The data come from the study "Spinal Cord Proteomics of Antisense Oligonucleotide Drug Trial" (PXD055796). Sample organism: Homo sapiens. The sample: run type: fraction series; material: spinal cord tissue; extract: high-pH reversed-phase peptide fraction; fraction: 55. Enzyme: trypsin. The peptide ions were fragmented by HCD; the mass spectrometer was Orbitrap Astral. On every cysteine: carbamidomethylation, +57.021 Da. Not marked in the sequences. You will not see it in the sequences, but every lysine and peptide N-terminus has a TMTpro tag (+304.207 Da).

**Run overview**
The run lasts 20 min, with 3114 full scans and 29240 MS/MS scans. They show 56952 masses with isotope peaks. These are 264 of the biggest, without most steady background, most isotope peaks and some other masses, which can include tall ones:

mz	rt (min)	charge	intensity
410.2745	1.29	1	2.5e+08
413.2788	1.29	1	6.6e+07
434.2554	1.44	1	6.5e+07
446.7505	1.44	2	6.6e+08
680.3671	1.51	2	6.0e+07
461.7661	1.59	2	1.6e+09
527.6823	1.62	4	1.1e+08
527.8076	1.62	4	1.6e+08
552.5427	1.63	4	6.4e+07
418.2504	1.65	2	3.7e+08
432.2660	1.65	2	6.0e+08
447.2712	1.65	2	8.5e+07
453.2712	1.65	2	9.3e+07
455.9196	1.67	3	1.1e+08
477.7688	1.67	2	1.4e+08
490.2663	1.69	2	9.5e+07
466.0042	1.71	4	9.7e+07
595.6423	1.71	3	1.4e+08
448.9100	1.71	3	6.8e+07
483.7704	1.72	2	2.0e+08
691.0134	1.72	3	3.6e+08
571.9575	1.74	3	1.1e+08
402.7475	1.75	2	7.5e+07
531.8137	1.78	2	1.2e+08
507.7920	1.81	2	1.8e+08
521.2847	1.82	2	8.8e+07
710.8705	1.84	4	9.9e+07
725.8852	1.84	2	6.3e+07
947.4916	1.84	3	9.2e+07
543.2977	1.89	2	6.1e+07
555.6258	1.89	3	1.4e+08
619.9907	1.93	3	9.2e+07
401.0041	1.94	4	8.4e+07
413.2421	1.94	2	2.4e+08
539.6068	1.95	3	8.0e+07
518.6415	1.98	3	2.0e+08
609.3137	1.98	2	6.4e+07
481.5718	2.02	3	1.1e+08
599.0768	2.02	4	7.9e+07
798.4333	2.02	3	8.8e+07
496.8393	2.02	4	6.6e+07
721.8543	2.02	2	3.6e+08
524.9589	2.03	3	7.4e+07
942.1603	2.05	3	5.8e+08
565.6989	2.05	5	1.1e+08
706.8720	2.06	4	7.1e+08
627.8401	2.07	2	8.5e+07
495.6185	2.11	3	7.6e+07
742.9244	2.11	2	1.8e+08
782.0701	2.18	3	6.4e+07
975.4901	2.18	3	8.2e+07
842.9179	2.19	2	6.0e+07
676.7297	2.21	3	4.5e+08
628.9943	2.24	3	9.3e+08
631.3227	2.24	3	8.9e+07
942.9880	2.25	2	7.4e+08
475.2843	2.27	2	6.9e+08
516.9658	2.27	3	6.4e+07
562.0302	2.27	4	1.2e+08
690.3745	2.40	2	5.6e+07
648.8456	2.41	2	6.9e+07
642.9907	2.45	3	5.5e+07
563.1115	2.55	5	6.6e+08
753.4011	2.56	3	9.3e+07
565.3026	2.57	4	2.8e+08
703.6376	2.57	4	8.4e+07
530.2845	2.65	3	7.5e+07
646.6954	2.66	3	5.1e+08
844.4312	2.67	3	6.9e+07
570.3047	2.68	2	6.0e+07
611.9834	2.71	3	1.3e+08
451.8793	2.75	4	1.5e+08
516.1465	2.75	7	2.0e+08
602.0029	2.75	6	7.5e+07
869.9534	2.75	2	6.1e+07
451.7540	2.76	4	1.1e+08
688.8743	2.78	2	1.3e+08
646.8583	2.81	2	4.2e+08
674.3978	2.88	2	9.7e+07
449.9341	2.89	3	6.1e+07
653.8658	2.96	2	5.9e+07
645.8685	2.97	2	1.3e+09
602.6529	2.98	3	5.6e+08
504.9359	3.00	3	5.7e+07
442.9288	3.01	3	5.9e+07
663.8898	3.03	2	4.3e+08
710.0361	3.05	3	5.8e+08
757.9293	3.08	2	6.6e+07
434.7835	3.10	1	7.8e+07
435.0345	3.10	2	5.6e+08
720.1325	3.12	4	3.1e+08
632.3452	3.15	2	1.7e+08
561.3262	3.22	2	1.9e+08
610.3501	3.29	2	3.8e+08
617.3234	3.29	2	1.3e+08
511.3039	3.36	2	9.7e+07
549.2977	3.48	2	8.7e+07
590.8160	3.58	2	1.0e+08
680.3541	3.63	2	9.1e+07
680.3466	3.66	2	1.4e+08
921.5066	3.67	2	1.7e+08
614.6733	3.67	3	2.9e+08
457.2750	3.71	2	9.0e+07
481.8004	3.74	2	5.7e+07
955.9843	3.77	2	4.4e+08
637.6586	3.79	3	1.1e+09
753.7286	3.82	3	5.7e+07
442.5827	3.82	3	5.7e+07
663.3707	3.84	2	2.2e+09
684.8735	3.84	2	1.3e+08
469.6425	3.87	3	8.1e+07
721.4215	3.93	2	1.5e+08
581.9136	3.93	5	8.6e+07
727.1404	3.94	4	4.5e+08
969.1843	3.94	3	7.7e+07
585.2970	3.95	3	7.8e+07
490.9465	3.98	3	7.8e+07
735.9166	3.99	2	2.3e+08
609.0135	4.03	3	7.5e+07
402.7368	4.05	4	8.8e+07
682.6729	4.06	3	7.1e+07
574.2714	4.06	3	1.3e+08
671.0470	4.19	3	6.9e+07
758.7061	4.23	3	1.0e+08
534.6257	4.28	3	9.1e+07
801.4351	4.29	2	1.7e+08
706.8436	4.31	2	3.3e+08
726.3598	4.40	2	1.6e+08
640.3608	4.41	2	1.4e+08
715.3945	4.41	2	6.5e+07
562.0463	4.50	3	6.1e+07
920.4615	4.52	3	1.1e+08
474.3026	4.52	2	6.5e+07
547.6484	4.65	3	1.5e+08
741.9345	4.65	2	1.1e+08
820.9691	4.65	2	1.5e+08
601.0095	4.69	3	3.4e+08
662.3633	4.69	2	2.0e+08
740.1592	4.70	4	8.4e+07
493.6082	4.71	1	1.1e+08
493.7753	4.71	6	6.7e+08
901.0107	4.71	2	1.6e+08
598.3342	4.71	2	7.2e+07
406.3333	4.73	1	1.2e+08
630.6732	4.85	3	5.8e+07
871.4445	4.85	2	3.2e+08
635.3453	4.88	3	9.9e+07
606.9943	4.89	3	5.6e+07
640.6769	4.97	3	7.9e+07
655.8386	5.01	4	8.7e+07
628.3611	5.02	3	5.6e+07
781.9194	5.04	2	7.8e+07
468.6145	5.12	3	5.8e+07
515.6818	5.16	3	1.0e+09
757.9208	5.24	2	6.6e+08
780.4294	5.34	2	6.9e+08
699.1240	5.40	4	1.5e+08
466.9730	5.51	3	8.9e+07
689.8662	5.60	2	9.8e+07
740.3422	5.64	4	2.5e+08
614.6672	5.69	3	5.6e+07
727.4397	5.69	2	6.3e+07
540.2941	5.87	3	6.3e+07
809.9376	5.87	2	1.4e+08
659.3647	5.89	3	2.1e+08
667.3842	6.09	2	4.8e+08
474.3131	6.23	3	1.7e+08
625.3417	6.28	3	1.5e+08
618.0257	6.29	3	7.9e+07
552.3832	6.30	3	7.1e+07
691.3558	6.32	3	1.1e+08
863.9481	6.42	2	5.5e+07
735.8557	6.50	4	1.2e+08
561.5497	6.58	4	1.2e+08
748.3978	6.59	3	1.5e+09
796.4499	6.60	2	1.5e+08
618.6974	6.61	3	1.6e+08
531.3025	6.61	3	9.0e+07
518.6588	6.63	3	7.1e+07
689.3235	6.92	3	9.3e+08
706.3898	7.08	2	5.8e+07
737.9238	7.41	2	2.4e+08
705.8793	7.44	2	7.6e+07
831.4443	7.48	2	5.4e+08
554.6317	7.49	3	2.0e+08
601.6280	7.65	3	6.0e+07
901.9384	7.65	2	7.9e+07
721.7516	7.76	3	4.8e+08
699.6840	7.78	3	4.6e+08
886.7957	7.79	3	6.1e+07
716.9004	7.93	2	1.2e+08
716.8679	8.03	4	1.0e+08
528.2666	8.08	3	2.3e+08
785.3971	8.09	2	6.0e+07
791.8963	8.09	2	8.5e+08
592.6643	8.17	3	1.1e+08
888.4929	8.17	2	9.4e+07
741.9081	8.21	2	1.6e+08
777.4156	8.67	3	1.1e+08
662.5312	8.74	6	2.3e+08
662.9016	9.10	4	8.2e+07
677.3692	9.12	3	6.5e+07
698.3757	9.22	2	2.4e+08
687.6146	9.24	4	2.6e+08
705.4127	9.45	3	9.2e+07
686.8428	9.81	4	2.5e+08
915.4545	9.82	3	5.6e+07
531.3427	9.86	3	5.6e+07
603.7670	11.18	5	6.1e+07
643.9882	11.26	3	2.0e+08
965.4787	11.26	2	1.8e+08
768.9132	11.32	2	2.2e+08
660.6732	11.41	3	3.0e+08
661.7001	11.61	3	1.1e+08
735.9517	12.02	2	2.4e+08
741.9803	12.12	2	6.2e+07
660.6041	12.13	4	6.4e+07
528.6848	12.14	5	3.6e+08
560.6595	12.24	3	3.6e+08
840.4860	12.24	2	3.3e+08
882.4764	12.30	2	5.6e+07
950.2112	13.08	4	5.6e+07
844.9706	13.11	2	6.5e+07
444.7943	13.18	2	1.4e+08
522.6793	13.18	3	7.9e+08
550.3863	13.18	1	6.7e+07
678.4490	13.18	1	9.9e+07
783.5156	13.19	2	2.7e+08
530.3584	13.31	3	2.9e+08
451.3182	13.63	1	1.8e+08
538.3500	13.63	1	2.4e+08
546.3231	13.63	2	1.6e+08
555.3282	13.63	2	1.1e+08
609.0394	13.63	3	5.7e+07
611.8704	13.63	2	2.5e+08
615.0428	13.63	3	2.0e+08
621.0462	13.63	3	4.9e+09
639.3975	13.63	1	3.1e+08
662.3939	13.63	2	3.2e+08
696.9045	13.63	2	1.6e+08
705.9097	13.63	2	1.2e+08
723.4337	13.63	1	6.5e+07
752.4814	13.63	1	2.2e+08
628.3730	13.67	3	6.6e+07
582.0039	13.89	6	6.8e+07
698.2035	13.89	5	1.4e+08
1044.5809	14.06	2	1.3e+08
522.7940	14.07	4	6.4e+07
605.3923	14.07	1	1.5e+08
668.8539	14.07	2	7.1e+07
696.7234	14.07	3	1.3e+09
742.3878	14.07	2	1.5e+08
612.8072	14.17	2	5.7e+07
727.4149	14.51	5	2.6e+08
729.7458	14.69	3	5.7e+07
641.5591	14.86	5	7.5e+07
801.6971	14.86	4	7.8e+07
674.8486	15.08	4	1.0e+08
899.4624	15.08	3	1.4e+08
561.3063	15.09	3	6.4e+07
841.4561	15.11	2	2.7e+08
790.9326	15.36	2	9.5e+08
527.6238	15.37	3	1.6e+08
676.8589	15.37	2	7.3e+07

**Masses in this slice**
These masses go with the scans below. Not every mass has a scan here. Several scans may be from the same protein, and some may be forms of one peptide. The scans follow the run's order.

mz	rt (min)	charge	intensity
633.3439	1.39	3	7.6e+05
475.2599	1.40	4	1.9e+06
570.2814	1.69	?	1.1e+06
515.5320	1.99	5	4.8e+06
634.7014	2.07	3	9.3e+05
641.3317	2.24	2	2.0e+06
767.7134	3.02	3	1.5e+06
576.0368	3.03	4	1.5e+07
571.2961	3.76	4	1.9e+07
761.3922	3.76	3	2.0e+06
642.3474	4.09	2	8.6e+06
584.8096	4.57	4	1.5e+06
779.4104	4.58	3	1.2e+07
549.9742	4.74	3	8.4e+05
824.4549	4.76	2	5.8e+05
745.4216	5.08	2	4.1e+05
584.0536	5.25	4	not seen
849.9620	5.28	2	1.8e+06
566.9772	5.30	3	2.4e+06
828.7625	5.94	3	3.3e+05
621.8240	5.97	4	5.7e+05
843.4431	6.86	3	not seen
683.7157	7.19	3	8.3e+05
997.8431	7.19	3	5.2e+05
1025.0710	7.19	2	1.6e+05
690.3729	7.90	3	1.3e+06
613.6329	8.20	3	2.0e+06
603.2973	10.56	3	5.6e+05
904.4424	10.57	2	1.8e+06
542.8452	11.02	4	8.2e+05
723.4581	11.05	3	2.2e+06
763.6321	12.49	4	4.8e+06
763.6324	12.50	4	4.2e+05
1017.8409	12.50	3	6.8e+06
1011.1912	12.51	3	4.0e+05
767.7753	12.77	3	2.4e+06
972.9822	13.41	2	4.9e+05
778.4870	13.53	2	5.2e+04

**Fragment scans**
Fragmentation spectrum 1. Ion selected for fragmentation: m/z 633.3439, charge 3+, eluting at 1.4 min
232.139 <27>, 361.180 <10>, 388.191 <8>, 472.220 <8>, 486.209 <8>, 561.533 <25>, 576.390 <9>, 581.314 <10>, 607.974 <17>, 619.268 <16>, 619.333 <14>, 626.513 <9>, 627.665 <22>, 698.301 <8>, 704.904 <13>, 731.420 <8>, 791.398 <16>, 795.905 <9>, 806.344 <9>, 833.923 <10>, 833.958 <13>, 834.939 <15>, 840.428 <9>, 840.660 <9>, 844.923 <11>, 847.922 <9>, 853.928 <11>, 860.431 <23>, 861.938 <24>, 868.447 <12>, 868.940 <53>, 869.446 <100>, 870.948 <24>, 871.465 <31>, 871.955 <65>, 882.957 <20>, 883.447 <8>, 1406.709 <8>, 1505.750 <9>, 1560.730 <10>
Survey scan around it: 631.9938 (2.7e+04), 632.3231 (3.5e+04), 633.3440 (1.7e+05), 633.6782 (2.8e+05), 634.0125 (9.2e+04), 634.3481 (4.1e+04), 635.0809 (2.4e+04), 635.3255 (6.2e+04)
Hits: {"KAEGEREEEGR": "99%"}
Protein: Microtubule-associated protein 1A (MAP1A, P78559)
Peak annotations: y2 at 232.14, y3 at 361.18, y5 at 619.27, y6^2 at 388.19, b7^2 at 704.90, b9^2 at 833.96, y4-H2O at 472.22, p-NH3^3 at 627.67

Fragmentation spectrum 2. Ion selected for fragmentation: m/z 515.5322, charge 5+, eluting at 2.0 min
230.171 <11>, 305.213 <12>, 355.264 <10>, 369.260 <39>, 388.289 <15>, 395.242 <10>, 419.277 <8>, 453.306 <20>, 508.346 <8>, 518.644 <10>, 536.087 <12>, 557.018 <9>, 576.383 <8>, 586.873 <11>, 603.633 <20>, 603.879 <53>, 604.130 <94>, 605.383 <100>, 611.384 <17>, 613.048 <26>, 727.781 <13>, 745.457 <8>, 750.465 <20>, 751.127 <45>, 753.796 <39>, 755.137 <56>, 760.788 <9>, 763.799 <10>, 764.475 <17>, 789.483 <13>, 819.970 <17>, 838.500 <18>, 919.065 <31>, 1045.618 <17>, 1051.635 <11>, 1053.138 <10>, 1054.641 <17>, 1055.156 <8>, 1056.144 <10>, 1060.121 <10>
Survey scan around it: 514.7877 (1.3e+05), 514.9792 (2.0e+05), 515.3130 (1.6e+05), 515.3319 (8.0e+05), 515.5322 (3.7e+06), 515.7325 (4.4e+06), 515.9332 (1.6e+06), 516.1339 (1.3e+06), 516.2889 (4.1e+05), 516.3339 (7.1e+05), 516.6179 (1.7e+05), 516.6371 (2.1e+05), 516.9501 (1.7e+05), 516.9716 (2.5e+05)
Hits: {"KPAPPRPKPPSGK": "98%"}
Protein: Epidermal growth factor receptor substrate 15-like 1 (EPS15L1, Q9UBC2)
Peak annotations: y2 at 508.35, y5 at 789.48, y5^2 at 395.24, y6^2 at 611.38, y10^3 at 557.02, y12^2 at 919.07, y12^3 at 613.05, b1^2 at 369.26, b3^2 at 453.31, b6^3 at 419.28, intact tag at 305.21

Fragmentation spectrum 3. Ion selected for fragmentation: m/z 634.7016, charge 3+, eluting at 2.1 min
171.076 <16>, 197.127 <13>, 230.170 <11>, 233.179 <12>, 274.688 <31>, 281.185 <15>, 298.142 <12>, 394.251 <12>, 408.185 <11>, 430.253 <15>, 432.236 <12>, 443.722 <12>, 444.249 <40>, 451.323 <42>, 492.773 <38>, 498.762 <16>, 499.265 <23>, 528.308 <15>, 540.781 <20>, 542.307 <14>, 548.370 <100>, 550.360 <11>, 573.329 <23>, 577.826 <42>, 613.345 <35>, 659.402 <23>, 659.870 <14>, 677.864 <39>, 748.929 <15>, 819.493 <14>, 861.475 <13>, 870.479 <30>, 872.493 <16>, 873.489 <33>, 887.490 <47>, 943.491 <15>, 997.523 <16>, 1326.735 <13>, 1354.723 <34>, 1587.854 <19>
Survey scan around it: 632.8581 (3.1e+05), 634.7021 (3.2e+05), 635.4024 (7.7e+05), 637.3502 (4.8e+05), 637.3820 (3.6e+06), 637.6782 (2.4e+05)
Hits: {"REPAEPVAAEPK": "99%"}
Protein: PDZ and LIM domain protein 4 (PDLIM4, P50479)
Peak annotations: y1 at 451.32, y2 at 548.37, y2^2 at 274.69, y5 at 819.49, b5 at 887.49, b5^2 at 444.25, b6^2 at 492.77, b7^2 at 542.31, b8^2 at 577.83, b9^2 at 613.35, b10 at 1354.72, b10^2 at 677.86, y3-H2O at 659.40, b2-NH3 at 573.33, a10 at 1326.74, PV internal at 197.13

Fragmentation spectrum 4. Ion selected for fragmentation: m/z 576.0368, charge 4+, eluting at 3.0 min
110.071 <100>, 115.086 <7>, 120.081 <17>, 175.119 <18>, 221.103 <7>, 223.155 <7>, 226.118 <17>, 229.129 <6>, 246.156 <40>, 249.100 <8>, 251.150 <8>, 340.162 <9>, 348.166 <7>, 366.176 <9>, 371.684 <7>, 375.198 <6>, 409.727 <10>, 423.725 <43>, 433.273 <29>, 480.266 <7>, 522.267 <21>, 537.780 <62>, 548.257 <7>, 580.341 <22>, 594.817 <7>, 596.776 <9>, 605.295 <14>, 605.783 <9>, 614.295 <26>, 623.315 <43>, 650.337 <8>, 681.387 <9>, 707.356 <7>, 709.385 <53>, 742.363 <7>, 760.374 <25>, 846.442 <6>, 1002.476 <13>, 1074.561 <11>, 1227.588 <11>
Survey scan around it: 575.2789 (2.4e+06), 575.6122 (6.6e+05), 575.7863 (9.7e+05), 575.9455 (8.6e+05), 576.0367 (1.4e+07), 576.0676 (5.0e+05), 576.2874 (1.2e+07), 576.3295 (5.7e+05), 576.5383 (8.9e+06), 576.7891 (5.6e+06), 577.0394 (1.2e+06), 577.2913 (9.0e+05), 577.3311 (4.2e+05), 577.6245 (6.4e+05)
Hits: {"QFEHLDPQNQHTFEAR": "99%"}
Protein: Nucleobindin-1 (NUCB1, Q02818)
Peak annotations: y1 at 175.12, y2 at 246.16, y3 at 375.20, y4 at 522.27, y5 at 623.32, y6 at 760.37, y8 at 1002.48, y10 at 1227.59, y10^2 at 614.30, b1 at 433.27, b2 at 580.34, b3 at 709.39, b4 at 846.44, b4^2 at 423.73, b5^2 at 480.27, b6 at 1074.56, b6^2 at 537.78, b8^2 at 650.34, b9^2 at 707.36, y2-NH3 at 229.13, y6-H2O at 742.36, y6-H2O^2 at 371.68, y10-NH3^2 at 605.78, a3 at 681.39, HL-CO internal at 223.16, PQ internal at 226.12, HL internal at 251.15, PQN internal at 340.16, HLD internal at 366.18, immonium H at 110.07, immonium F at 120.08

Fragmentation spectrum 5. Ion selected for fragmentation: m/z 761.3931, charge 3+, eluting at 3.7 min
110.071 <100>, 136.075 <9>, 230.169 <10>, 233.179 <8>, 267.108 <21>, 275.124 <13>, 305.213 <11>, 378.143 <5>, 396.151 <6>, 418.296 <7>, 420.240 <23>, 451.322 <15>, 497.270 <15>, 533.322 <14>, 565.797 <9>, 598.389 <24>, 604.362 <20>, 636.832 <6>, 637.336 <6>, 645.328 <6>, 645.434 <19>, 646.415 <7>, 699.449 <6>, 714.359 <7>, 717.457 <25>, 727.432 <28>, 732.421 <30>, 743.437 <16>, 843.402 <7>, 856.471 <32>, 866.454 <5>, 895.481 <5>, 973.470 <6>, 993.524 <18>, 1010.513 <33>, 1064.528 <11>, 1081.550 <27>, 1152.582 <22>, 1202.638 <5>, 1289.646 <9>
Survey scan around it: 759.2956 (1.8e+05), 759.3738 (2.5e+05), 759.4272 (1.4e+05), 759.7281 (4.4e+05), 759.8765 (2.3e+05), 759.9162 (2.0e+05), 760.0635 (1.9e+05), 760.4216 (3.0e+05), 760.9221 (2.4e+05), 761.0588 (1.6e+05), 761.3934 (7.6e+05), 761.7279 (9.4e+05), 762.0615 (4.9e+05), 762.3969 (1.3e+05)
Hits: {"DLAQYDAAHHEEFK": "99%"}
Protein: Nucleobindin-1 (NUCB1, Q02818)
Peak annotations: y1 at 451.32, y2 at 598.39, y3 at 727.43, y4 at 856.47, y5 at 993.52, y5^2 at 497.27, y6^2 at 565.80, y8^2 at 636.83, b1 at 420.24, b2 at 533.32, b3 at 604.36, b4 at 732.42, b5 at 895.48, b6 at 1010.51, b7 at 1081.55, b8 at 1152.58, b9 at 1289.65, b9^2 at 645.33, b7-NH3 at 1064.53, HE internal at 267.11, HH internal at 275.12, HEE-H2O internal at 378.14, HEE internal at 396.15, immonium H at 110.07, immonium Y at 136.08, intact tag at 305.21, y8^2 M+1 at 637.34

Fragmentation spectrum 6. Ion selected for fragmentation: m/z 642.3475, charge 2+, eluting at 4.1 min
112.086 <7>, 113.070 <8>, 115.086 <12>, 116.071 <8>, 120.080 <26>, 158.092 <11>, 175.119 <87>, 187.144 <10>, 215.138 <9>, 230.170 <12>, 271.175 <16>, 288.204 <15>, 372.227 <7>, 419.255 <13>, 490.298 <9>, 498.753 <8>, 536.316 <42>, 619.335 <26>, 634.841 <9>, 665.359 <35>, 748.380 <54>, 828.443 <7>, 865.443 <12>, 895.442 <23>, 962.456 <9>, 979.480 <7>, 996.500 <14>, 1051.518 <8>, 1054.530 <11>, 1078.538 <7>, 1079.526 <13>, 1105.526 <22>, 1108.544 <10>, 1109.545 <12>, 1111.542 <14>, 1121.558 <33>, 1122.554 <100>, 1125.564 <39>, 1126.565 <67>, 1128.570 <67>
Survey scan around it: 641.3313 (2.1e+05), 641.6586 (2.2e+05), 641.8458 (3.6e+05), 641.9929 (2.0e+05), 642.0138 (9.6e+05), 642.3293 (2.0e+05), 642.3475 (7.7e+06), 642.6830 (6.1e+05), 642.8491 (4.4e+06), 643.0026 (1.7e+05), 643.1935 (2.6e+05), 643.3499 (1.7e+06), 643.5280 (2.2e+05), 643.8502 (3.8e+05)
Hits: {"NAEEFTLR": "99%"}
Protein: Ubiquitin/ISG15-conjugating enzyme E2 L6 (UBE2L6, O14933)
Peak annotations: y1 at 175.12, y2 at 288.20, y4 at 536.32, y5 at 665.36, y7 at 865.44, b1 at 419.26, b2 at 490.30, b3 at 619.34, b4 at 748.38, b5 at 895.44, b6 at 996.50, y1-NH3 at 158.09, y2-NH3 at 271.18, y3-NH3 at 372.23, b6-NH3 at 979.48, TL-CO internal at 187.14, TL internal at 215.14, immonium R-NH3 at 112.09, immonium F at 120.08

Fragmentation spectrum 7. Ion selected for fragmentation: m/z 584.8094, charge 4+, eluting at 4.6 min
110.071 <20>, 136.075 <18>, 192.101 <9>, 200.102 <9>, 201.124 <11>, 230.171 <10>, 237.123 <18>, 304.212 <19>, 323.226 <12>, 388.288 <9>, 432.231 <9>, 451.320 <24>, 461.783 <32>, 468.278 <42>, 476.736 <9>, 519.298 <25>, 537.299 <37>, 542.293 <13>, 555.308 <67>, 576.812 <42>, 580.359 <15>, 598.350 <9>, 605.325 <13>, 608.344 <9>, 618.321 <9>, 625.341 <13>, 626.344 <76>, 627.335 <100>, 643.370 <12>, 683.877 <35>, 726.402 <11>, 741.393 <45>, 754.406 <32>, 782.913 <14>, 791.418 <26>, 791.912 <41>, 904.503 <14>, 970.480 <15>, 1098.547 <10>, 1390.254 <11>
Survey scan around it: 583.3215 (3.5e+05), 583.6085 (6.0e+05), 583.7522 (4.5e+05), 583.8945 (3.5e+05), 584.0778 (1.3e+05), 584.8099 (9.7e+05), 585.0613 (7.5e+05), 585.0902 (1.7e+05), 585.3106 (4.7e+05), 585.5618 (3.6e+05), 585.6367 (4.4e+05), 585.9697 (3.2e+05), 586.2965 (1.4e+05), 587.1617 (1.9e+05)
Hits: {"YSAQTDITDDSLDRK": "99%"}
Protein: Microtubule-associated protein 1A (MAP1A, P78559)
Peak annotations: y1 at 451.32, y2^2 at 304.21, y5^2 at 461.78, y6^2 at 519.30, y7^2 at 576.81, y8^2 at 627.34, y9^2 at 683.88, y10^2 at 741.39, y11^2 at 791.91, b1 at 468.28, b2 at 555.31, b3 at 626.34, b4 at 754.41, b6 at 970.48, y8-H2O^2 at 618.32, y11-H2O^2 at 782.91, b2-H2O at 537.30, a3 at 598.35, AQ internal at 200.10, SL internal at 201.12, immonium Y at 136.08

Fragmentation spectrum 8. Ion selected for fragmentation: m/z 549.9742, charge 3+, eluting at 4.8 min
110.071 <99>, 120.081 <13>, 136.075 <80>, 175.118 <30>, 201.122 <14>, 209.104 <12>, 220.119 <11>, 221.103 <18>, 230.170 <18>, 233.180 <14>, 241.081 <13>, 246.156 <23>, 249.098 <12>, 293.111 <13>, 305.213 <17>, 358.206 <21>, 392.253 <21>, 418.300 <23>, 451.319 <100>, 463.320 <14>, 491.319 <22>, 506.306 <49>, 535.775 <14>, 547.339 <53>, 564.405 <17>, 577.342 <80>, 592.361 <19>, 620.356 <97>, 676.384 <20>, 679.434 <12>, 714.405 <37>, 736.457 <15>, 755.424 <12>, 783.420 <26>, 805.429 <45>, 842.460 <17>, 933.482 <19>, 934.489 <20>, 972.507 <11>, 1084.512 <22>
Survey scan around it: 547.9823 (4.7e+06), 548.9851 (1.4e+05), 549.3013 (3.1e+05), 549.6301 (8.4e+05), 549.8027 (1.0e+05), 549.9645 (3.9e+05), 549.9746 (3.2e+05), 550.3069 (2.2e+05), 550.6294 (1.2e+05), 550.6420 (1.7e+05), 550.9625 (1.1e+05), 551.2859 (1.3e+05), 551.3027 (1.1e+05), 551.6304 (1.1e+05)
Hits: {"SVEYEGDLK": "99%"}
Protein: TP53-binding protein 1 (TP53BP1, Q12888)
Peak annotations: y1 at 451.32, y2 at 564.41, y3 at 679.43, y4 at 736.46, b1 at 392.25, b2 at 491.32, b3 at 620.36, b4 at 783.42, b7 at 1084.51, a2 at 463.32, a3 at 592.36, a4 at 755.42, immonium Y at 136.08, intact tag at 305.21
Likely co-fragmented peptide: LEEEQHALFAR/3 at m/z 549.63, with y1 at 175.12, y2 at 246.16, y4 at 506.31, b2 at 547.34, y5 at 577.34, b3 at 676.38, y6 at 714.41, b4 at 805.43, y7 at 842.46, b5 at 933.48

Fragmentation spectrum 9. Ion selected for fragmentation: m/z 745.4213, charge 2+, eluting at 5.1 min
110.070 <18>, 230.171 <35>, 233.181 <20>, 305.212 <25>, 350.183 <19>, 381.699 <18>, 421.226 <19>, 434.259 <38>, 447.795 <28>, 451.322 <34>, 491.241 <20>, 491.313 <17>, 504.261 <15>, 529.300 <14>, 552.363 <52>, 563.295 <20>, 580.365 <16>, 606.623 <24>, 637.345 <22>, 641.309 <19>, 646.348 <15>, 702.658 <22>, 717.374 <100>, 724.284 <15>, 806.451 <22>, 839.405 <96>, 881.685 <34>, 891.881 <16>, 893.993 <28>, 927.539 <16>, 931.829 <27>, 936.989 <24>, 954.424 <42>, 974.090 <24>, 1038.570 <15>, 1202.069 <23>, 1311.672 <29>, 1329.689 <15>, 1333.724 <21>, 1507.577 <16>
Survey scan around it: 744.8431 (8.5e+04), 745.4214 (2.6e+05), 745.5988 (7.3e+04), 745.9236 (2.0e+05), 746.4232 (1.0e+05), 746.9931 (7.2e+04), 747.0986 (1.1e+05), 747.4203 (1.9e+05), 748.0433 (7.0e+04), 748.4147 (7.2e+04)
Hits: {"EEFEVTK": "95%"}
Protein: Myeloid-derived growth factor (MYDGF, Q969H8)
Peak annotations: y1 at 451.32, y2 at 552.36, y5 at 927.54, b1 at 434.26, b2 at 563.30, b4 at 839.41, y6-H2O at 1038.57, intact tag at 305.21

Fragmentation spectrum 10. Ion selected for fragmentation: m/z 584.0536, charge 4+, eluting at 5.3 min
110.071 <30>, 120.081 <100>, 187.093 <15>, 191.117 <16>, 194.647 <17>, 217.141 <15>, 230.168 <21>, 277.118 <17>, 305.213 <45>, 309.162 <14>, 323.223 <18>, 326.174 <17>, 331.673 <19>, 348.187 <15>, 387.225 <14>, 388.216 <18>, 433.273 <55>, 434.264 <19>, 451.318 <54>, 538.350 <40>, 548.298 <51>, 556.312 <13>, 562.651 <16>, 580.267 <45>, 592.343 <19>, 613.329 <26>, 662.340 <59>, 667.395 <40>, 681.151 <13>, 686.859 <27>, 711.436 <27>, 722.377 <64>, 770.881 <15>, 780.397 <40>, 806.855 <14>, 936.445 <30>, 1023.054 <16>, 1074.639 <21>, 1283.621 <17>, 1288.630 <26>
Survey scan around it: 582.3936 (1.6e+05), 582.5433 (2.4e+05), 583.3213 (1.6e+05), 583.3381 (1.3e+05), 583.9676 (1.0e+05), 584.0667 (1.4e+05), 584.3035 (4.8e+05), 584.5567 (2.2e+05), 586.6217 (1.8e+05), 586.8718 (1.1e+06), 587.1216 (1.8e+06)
Hits: {"QDNLDAFNERDPYK": "99%"}
Protein: Striatin-interacting protein 1 (STRIP1, Q5VSL9)
Peak annotations: y1 at 451.32, y3 at 711.44, y6^2 at 556.31, y7^2 at 613.33, y8^2 at 686.86, y9^2 at 722.38, b1 at 433.27, b2 at 548.30, b3 at 662.34, y10-H2O^2 at 770.88, immonium F at 120.08, intact tag at 305.21

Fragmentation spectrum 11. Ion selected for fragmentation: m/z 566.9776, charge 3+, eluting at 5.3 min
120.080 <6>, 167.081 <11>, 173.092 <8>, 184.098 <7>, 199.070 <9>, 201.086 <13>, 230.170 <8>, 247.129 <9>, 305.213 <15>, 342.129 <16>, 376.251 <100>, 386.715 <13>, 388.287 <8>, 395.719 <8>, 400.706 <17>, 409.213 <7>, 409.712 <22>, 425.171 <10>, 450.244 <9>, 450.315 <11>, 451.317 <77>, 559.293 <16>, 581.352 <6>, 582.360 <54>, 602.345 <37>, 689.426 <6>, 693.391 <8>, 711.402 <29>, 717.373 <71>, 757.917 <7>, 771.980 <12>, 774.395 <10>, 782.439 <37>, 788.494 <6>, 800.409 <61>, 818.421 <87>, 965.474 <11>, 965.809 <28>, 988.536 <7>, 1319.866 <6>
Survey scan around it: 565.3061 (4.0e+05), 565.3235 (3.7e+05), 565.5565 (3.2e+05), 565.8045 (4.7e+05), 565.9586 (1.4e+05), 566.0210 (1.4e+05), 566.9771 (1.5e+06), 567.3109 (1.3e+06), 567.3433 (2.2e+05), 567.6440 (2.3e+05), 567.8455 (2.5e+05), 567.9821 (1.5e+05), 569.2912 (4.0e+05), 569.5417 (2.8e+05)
Hits: {"APEDTVAEMK": "99%"}
Protein: Microtubule-associated protein 1A (MAP1A, P78559)
Peak annotations: y1 at 451.32, y2 at 582.36, y3 at 711.40, y4 at 782.44, b1 at 376.25, b3 at 602.35, b4 at 717.37, b5 at 818.42, y3-H2O at 693.39, b5-H2O at 800.41, AE-CO internal at 173.09, AE internal at 201.09, PED internal at 342.13, intact tag at 305.21

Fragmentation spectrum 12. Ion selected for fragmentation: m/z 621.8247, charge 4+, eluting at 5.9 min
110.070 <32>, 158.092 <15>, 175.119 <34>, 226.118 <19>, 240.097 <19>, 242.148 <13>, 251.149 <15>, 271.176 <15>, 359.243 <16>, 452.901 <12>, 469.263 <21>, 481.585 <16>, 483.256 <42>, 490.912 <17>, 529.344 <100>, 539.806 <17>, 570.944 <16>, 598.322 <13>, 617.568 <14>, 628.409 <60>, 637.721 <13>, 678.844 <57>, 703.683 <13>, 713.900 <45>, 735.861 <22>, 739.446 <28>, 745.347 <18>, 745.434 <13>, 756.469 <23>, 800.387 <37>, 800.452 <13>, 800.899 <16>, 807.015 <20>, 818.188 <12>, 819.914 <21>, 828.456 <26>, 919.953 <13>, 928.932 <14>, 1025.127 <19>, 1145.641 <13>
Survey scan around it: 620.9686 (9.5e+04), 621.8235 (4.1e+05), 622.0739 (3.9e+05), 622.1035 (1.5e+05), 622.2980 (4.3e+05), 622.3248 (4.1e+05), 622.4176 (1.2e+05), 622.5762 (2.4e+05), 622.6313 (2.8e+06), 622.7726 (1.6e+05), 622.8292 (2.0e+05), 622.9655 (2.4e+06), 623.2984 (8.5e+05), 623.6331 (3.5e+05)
Hits: {"HIDSAHLYN(+0.98)NEEQVGLAIR": "90%"}
Protein: Aldo-keto reductase family 1 member C1 (AKR1C1, Q04828) (or a close relative)
Peak annotations: y1 at 175.12, y3 at 359.24, y5 at 529.34, y6 at 628.41, y7 at 756.47, b5 at 828.46, b6^2 at 483.26, b7^2 at 539.81, b9^2 at 678.84, b9^3 at 452.90, b10^2 at 735.86, b10^3 at 490.91, b11^2 at 800.39, b13^2 at 928.93, y1-NH3 at 158.09, y2-NH3 at 271.18, y7-NH3 at 739.45, y14-H2O^2 at 819.91, b13-H2O^2 at 919.95, a5 at 800.45, p-NH3^4 at 617.57, GLA internal at 242.15, HL internal at 251.15, immonium H at 110.07

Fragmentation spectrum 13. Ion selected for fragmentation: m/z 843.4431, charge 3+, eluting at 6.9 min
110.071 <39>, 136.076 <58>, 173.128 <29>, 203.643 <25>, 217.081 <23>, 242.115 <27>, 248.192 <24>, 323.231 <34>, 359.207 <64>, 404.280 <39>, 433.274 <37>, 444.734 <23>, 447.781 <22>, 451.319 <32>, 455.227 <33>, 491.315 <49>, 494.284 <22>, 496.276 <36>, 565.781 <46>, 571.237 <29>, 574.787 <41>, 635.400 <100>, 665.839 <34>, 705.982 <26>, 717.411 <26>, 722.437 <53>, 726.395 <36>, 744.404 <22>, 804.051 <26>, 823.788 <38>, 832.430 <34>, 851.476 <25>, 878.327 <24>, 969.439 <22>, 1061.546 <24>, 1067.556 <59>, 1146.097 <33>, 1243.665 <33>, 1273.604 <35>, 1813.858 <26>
Hits: {"VSPEDTQSLSLSEESPSK": "99%"}
Protein: Microtubule-associated protein 1A (MAP1A, P78559)
Peak annotations: y1 at 451.32, y3 at 635.40, y4 at 722.44, y5 at 851.48, y7 at 1067.56, b1 at 404.28, b2 at 491.32, b4 at 717.41, b5 at 832.43, b7 at 1061.55, b9-H2O at 1243.67, PEDTQ internal at 571.24

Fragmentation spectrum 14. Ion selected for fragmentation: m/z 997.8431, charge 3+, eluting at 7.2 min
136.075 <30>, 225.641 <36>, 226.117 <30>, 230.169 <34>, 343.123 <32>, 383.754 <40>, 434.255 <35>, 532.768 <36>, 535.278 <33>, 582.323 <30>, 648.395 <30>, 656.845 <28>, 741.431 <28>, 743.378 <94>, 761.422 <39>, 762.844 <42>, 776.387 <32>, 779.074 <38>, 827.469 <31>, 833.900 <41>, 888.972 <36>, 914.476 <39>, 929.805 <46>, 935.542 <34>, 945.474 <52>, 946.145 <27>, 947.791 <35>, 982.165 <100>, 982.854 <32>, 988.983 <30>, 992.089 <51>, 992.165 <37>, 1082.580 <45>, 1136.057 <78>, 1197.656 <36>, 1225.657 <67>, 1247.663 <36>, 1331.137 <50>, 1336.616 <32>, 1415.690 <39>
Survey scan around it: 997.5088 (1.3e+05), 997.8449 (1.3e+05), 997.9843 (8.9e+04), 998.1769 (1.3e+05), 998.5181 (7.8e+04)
Hits: {"GIQPQQFEDQRVHSPPRFTNQR with a sodium ion in place of a proton (+21.982 Da); the site is not settled": "40%", "VNQDMCMKVPDDPEHLAARR selected as M+1": "20%", "other": "40%"}
Protein: Death-inducer obliterator 1 (DIDO1, Q9BTC0), if the peptide is right
Peak annotations for the leading candidate: b13^2 at 945.47, b14^2 at 988.98, p-NH3^3 at 992.17

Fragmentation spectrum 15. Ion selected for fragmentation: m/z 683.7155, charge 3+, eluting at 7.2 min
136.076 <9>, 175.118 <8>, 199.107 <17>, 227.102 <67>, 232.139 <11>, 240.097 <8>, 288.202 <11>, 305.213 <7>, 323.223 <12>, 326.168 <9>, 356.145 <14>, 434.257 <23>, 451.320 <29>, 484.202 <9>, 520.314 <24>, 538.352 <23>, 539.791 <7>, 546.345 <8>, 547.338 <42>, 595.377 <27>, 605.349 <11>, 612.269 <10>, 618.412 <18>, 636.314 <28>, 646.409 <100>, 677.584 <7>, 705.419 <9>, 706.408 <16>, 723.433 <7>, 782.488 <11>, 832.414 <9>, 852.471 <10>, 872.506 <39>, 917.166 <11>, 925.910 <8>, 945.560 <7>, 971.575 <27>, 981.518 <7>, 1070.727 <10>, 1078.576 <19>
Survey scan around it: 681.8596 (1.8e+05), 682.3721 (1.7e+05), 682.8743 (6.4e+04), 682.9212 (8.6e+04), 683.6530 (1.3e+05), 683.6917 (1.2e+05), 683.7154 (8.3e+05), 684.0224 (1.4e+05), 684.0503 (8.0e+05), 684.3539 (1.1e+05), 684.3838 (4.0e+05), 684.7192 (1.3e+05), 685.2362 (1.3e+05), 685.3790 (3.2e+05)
Hits: {"ELVPEVPEEQGSK": "99%"}
Protein: Microtubule-associated protein 1A (MAP1A, P78559)
Peak annotations: y1 at 451.32, y2 at 538.35, y3 at 595.38, y4 at 723.43, y5 at 852.47, y6 at 981.52, y7 at 1078.58, y7^2 at 539.79, b1 at 434.26, b2 at 547.34, b3 at 646.41, b5 at 872.51, b6 at 971.58, y4-H2O at 705.42, y4-NH3 at 706.41, a3 at 618.41, PE-CO internal at 199.11, PE internal at 227.10, PEE internal at 356.15, PEEQ internal at 484.20, intact tag at 305.21

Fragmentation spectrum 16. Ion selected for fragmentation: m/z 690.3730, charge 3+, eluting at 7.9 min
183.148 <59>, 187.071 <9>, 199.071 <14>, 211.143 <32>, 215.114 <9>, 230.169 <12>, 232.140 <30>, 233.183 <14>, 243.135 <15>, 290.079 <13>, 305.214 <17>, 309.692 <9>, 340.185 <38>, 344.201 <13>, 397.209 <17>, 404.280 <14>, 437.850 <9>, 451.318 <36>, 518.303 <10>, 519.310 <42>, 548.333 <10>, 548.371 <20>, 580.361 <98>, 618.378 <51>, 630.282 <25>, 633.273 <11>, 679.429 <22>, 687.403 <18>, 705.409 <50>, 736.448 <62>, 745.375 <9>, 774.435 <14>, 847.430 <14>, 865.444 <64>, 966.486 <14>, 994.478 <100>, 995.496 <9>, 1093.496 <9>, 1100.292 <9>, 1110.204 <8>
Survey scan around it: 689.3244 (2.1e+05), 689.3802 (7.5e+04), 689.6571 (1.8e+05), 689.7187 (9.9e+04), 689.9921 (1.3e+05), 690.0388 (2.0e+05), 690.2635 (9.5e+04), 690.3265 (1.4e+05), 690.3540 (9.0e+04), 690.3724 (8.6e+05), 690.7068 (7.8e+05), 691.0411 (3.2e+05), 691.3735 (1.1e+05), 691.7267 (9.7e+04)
Hits: {"VDVSCEPLEGVEK": "99%"}
Protein: TP53-binding protein 1 (TP53BP1, Q12888)
Peak annotations: y1 at 451.32, y2 at 580.36, y3 at 679.43, y4 at 736.45, b1 at 404.28, b2 at 519.31, b3 at 618.38, b4 at 705.41, b5 at 865.44, b6 at 994.48, b4-H2O at 687.40, b5-H2O at 847.43, a6 at 966.49, PL-CO internal at 183.15, EG internal at 187.07, PL internal at 211.14, LE internal at 243.14, CE internal at 290.08, EPL internal at 340.19, PLEG internal at 397.21, intact tag at 305.21

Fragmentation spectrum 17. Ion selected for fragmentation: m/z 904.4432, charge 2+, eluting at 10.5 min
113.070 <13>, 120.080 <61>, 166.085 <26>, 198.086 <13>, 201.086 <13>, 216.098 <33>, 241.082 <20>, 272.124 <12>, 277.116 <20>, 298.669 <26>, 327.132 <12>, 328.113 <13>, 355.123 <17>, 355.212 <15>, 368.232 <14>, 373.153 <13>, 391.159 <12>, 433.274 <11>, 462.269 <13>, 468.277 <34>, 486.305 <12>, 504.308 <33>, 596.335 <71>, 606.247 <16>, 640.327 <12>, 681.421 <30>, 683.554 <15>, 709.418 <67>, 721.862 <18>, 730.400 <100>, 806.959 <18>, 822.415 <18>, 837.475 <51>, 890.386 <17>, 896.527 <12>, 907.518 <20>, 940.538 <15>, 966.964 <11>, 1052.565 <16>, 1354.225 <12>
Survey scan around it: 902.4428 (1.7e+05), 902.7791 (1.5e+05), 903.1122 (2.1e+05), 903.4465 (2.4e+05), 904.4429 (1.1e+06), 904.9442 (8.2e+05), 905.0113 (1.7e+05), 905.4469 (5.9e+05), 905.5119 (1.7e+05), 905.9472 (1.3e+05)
Hits: {"YQLQSQENFEAF": "99%"}
Protein: Fatty acid-binding protein, liver (FABP1, P07148)
Peak annotations: y1 at 166.09, b1 at 468.28, b2 at 596.34, b3 at 709.42, b4 at 837.48, b6 at 1052.57, a3 at 681.42, ENF internal at 391.16, immonium F at 120.08

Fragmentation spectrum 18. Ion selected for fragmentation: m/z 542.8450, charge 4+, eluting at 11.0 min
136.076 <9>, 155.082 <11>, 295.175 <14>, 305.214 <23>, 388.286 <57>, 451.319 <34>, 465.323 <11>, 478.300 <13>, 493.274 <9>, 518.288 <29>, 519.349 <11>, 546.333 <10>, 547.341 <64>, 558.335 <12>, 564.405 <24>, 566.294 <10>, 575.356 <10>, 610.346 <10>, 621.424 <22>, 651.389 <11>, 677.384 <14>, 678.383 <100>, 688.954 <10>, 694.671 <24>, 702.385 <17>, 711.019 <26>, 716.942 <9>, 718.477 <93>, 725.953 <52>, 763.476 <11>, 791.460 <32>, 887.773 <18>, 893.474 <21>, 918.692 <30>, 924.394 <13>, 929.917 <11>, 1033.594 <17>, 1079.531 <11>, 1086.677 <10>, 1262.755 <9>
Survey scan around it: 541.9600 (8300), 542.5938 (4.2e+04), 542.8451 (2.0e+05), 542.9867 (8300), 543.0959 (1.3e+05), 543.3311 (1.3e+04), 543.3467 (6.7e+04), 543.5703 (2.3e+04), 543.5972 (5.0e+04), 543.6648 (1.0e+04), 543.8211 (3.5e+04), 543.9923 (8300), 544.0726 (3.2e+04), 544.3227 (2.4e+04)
Hits: {"LEMILNKPGLK": "99%"}
Protein: Aldo-keto reductase family 1 member C1 (AKR1C1, Q04828) (or a close relative)
Peak annotations: y1 at 451.32, y2 at 564.41, y3 at 621.42, y4 at 718.48, b2 at 547.34, b3 at 678.38, b4 at 791.46, b7^2 at 725.95, b7-H2O^2 at 716.94, a2 at 519.35, a4 at 763.48, PG internal at 155.08, intact tag at 305.21

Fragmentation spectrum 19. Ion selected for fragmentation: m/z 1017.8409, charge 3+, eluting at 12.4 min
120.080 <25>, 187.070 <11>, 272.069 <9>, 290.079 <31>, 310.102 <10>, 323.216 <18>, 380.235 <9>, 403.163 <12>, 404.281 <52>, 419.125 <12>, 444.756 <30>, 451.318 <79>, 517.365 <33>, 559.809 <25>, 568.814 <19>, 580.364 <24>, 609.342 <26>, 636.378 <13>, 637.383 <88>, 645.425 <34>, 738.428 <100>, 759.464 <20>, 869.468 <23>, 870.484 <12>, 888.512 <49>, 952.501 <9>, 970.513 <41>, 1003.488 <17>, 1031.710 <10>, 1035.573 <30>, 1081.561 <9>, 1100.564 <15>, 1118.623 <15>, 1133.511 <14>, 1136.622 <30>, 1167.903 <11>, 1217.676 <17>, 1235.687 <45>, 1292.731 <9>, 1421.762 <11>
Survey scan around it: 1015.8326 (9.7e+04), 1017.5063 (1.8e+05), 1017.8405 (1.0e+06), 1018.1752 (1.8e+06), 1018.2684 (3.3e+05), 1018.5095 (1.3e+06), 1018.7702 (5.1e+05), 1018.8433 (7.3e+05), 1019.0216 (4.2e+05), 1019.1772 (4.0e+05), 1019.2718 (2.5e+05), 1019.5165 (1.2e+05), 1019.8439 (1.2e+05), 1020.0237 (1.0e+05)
Hits: {"VIQNEFTVGEECELETMTGEK": "99%"}
Protein: Fatty acid-binding protein, liver (FABP1, P07148) (or a close relative)
Peak annotations: y1 at 451.32, y2 at 580.36, y3 at 637.38, y4 at 738.43, y5 at 869.47, y6 at 970.51, b1 at 404.28, b2 at 517.37, b3 at 645.43, b4 at 759.46, b5 at 888.51, b6 at 1035.57, b7 at 1136.62, b8 at 1235.69, b10 at 1421.76, y6-H2O at 952.50, b7-H2O at 1118.62, b8-H2O at 1217.68, GE internal at 187.07, EC-H2O internal at 272.07, EC internal at 290.08, CEL internal at 403.16, EEC internal at 419.13, immonium F at 120.08

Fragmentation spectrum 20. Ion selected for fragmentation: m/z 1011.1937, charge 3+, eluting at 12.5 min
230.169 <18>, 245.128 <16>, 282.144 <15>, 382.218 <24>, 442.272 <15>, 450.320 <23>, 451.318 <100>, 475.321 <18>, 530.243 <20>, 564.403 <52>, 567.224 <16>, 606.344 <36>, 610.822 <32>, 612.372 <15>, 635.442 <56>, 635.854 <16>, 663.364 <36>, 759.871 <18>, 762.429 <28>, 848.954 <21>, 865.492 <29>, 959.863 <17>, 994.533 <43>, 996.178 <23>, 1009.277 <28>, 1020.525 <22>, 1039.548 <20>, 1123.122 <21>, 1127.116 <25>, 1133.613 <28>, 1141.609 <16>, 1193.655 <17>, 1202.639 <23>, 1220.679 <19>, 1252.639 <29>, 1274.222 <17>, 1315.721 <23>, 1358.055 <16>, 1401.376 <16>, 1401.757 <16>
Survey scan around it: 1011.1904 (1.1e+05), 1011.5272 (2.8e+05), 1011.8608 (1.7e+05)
Hits: {"DSVGVSGNLSLPTTEEFEDDAIK": "99%"}
Protein: Caspase-1 (CASP1, P29466)
Peak annotations: y1 at 451.32, y2 at 564.40, y3 at 635.44, y5 at 865.49, y6 at 994.53, y7 at 1141.61, b3 at 606.34, b4 at 663.36, b5 at 762.43, b8 at 1020.53, b9 at 1133.61, y8-H2O at 1252.64, b10-H2O at 1202.64, b11-H2O at 1315.72

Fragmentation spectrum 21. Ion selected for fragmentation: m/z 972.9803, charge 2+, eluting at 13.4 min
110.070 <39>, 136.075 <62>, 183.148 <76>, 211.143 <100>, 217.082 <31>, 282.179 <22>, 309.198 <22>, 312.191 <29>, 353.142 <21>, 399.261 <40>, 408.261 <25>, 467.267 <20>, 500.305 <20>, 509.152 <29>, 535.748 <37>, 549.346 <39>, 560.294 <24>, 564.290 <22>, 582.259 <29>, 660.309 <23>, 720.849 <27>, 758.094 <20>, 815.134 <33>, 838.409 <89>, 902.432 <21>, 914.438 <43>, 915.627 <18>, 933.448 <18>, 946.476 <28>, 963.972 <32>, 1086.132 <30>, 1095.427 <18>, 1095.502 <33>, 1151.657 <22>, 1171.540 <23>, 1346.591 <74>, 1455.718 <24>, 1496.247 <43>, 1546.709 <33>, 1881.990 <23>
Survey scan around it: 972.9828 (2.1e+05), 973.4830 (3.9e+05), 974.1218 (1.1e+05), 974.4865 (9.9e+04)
Hits: {"MICEYSEEVTPIAV": "80%", "other": "20%"}
Protein: Importin-7 (IPO7, O95373), if the peptide is right
Peak annotations: y4 at 399.26, y5 at 500.31, b2 at 549.35, b4 at 838.41, b8 at 1346.59, b10 at 1546.71, a1 at 408.26, p-H2O^2 at 963.97, PIA internal at 282.18, TPI internal at 312.19, immonium Y at 136.08

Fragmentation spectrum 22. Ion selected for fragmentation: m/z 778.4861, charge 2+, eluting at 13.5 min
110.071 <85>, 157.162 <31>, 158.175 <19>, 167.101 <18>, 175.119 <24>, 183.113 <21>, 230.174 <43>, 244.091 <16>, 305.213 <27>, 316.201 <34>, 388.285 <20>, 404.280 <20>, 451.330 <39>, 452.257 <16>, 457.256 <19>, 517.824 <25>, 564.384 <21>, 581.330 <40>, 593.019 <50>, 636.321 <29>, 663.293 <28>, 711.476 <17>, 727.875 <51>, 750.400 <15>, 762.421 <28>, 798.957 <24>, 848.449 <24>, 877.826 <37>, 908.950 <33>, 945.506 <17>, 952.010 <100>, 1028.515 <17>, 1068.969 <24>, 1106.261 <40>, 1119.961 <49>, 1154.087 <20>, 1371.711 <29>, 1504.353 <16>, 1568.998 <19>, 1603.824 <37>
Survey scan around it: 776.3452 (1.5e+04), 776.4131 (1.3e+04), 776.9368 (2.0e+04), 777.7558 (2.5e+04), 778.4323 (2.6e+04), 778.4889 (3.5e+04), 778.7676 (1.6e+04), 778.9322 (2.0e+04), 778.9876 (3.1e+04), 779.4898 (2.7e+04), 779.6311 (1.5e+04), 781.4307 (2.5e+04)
Hits: no reliable match

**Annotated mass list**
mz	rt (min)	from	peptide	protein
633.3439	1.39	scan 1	KAEGEREEEGR	MAP1A
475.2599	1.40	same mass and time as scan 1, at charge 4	KAEGEREEEGR	MAP1A
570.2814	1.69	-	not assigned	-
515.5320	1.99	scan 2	KPAPPRPKPPSGK	EPS15L1
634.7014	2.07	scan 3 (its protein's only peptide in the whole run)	REPAEPVAAEPK	PDLIM4 (rests on one peptide)
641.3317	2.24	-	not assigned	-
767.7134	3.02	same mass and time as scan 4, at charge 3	QFEHLDPQNQHTFEAR	NUCB1
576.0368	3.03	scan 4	QFEHLDPQNQHTFEAR	NUCB1
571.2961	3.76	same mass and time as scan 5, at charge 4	DLAQYDAAHHEEFK	NUCB1
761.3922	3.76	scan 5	DLAQYDAAHHEEFK	NUCB1
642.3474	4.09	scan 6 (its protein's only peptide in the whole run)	NAEEFTLR	UBE2L6 (rests on one peptide)
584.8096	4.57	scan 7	YSAQTDITDDSLDRK	MAP1A
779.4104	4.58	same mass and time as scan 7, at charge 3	YSAQTDITDDSLDRK	MAP1A
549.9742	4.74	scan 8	SVEYEGDLK	TP53BP1
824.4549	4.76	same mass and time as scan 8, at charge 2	SVEYEGDLK	TP53BP1
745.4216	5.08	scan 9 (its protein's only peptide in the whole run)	EEFEVTK	MYDGF (rests on one peptide)
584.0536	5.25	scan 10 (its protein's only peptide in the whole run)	QDNLDAFNERDPYK	STRIP1 (rests on one peptide)
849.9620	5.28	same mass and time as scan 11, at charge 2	APEDTVAEMK	MAP1A
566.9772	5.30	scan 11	APEDTVAEMK	MAP1A
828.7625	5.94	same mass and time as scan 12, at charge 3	HIDSAHLYN(+0.98)NEEQVGLAIR	AKR1C1 (or a close relative)
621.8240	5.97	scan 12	HIDSAHLYN(+0.98)NEEQVGLAIR	AKR1C1 (or a close relative)
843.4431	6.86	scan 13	VSPEDTQSLSLSEESPSK	MAP1A
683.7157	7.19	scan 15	ELVPEVPEEQGSK	MAP1A
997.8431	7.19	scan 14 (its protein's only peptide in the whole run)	GIQPQQFEDQRVHSPPRFTNQR, carrying a sodium ion in place of a proton (+21.982 Da) at an undetermined site (only a guess)	DIDO1, if the peptide is right (rests on one peptide)
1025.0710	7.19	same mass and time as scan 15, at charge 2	ELVPEVPEEQGSK	MAP1A
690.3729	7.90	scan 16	VDVSCEPLEGVEK	TP53BP1
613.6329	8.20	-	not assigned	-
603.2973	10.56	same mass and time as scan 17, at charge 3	YQLQSQENFEAF	FABP1
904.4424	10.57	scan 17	YQLQSQENFEAF	FABP1
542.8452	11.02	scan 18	LEMILNKPGLK	AKR1C1 (or a close relative)
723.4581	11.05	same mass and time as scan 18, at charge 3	LEMILNKPGLK	AKR1C1 (or a close relative)
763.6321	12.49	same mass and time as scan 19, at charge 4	VIQNEFTVGEECELETMTGEK	FABP1 (or a close relative)
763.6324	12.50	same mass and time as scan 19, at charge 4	VIQNEFTVGEECELETMTGEK	FABP1 (or a close relative)
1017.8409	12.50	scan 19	VIQNEFTVGEECELETMTGEK	FABP1 (or a close relative)
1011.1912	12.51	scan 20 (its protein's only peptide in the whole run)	DSVGVSGNLSLPTTEEFEDDAIK	CASP1 (rests on one peptide)
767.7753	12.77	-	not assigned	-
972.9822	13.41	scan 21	MICEYSEEVTPIAV (uncertain)	IPO7, if the peptide is right
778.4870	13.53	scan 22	not assigned	-

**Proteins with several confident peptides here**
- Scans 1, 7, 11, 13 and 15: 5 peptides of Microtubule-associated protein 1A (MAP1A, P78559). These scans cover residues 594-606, 1189-1206, 1273-1287, 1510-1519 and 1911-1921 of its 2803 residues.
- Scans 4 and 5: 2 peptides of Nucleobindin-1 (NUCB1, Q02818). These scans cover residues 137-152 and 164-177 of its 461 residues.
- Scans 8 and 16: 2 peptides of TP53-binding protein 1 (TP53BP1, Q12888). These scans cover residues 768-780 and 809-817 of its 1972 residues.
- Scans 12 and 18: 2 peptides of Aldo-keto reductase family 1 member C1 (AKR1C1, Q04828). These scans cover residues 48-66 and 173-183 of its 323 residues. Each could also come from a close relative.
- Scans 17 and 19: 2 peptides of Fatty acid-binding protein, liver (FABP1, P07148). These scans cover residues 7-18 and 58-78 of its 127 residues. 1 of the peptides could also come from a close relative.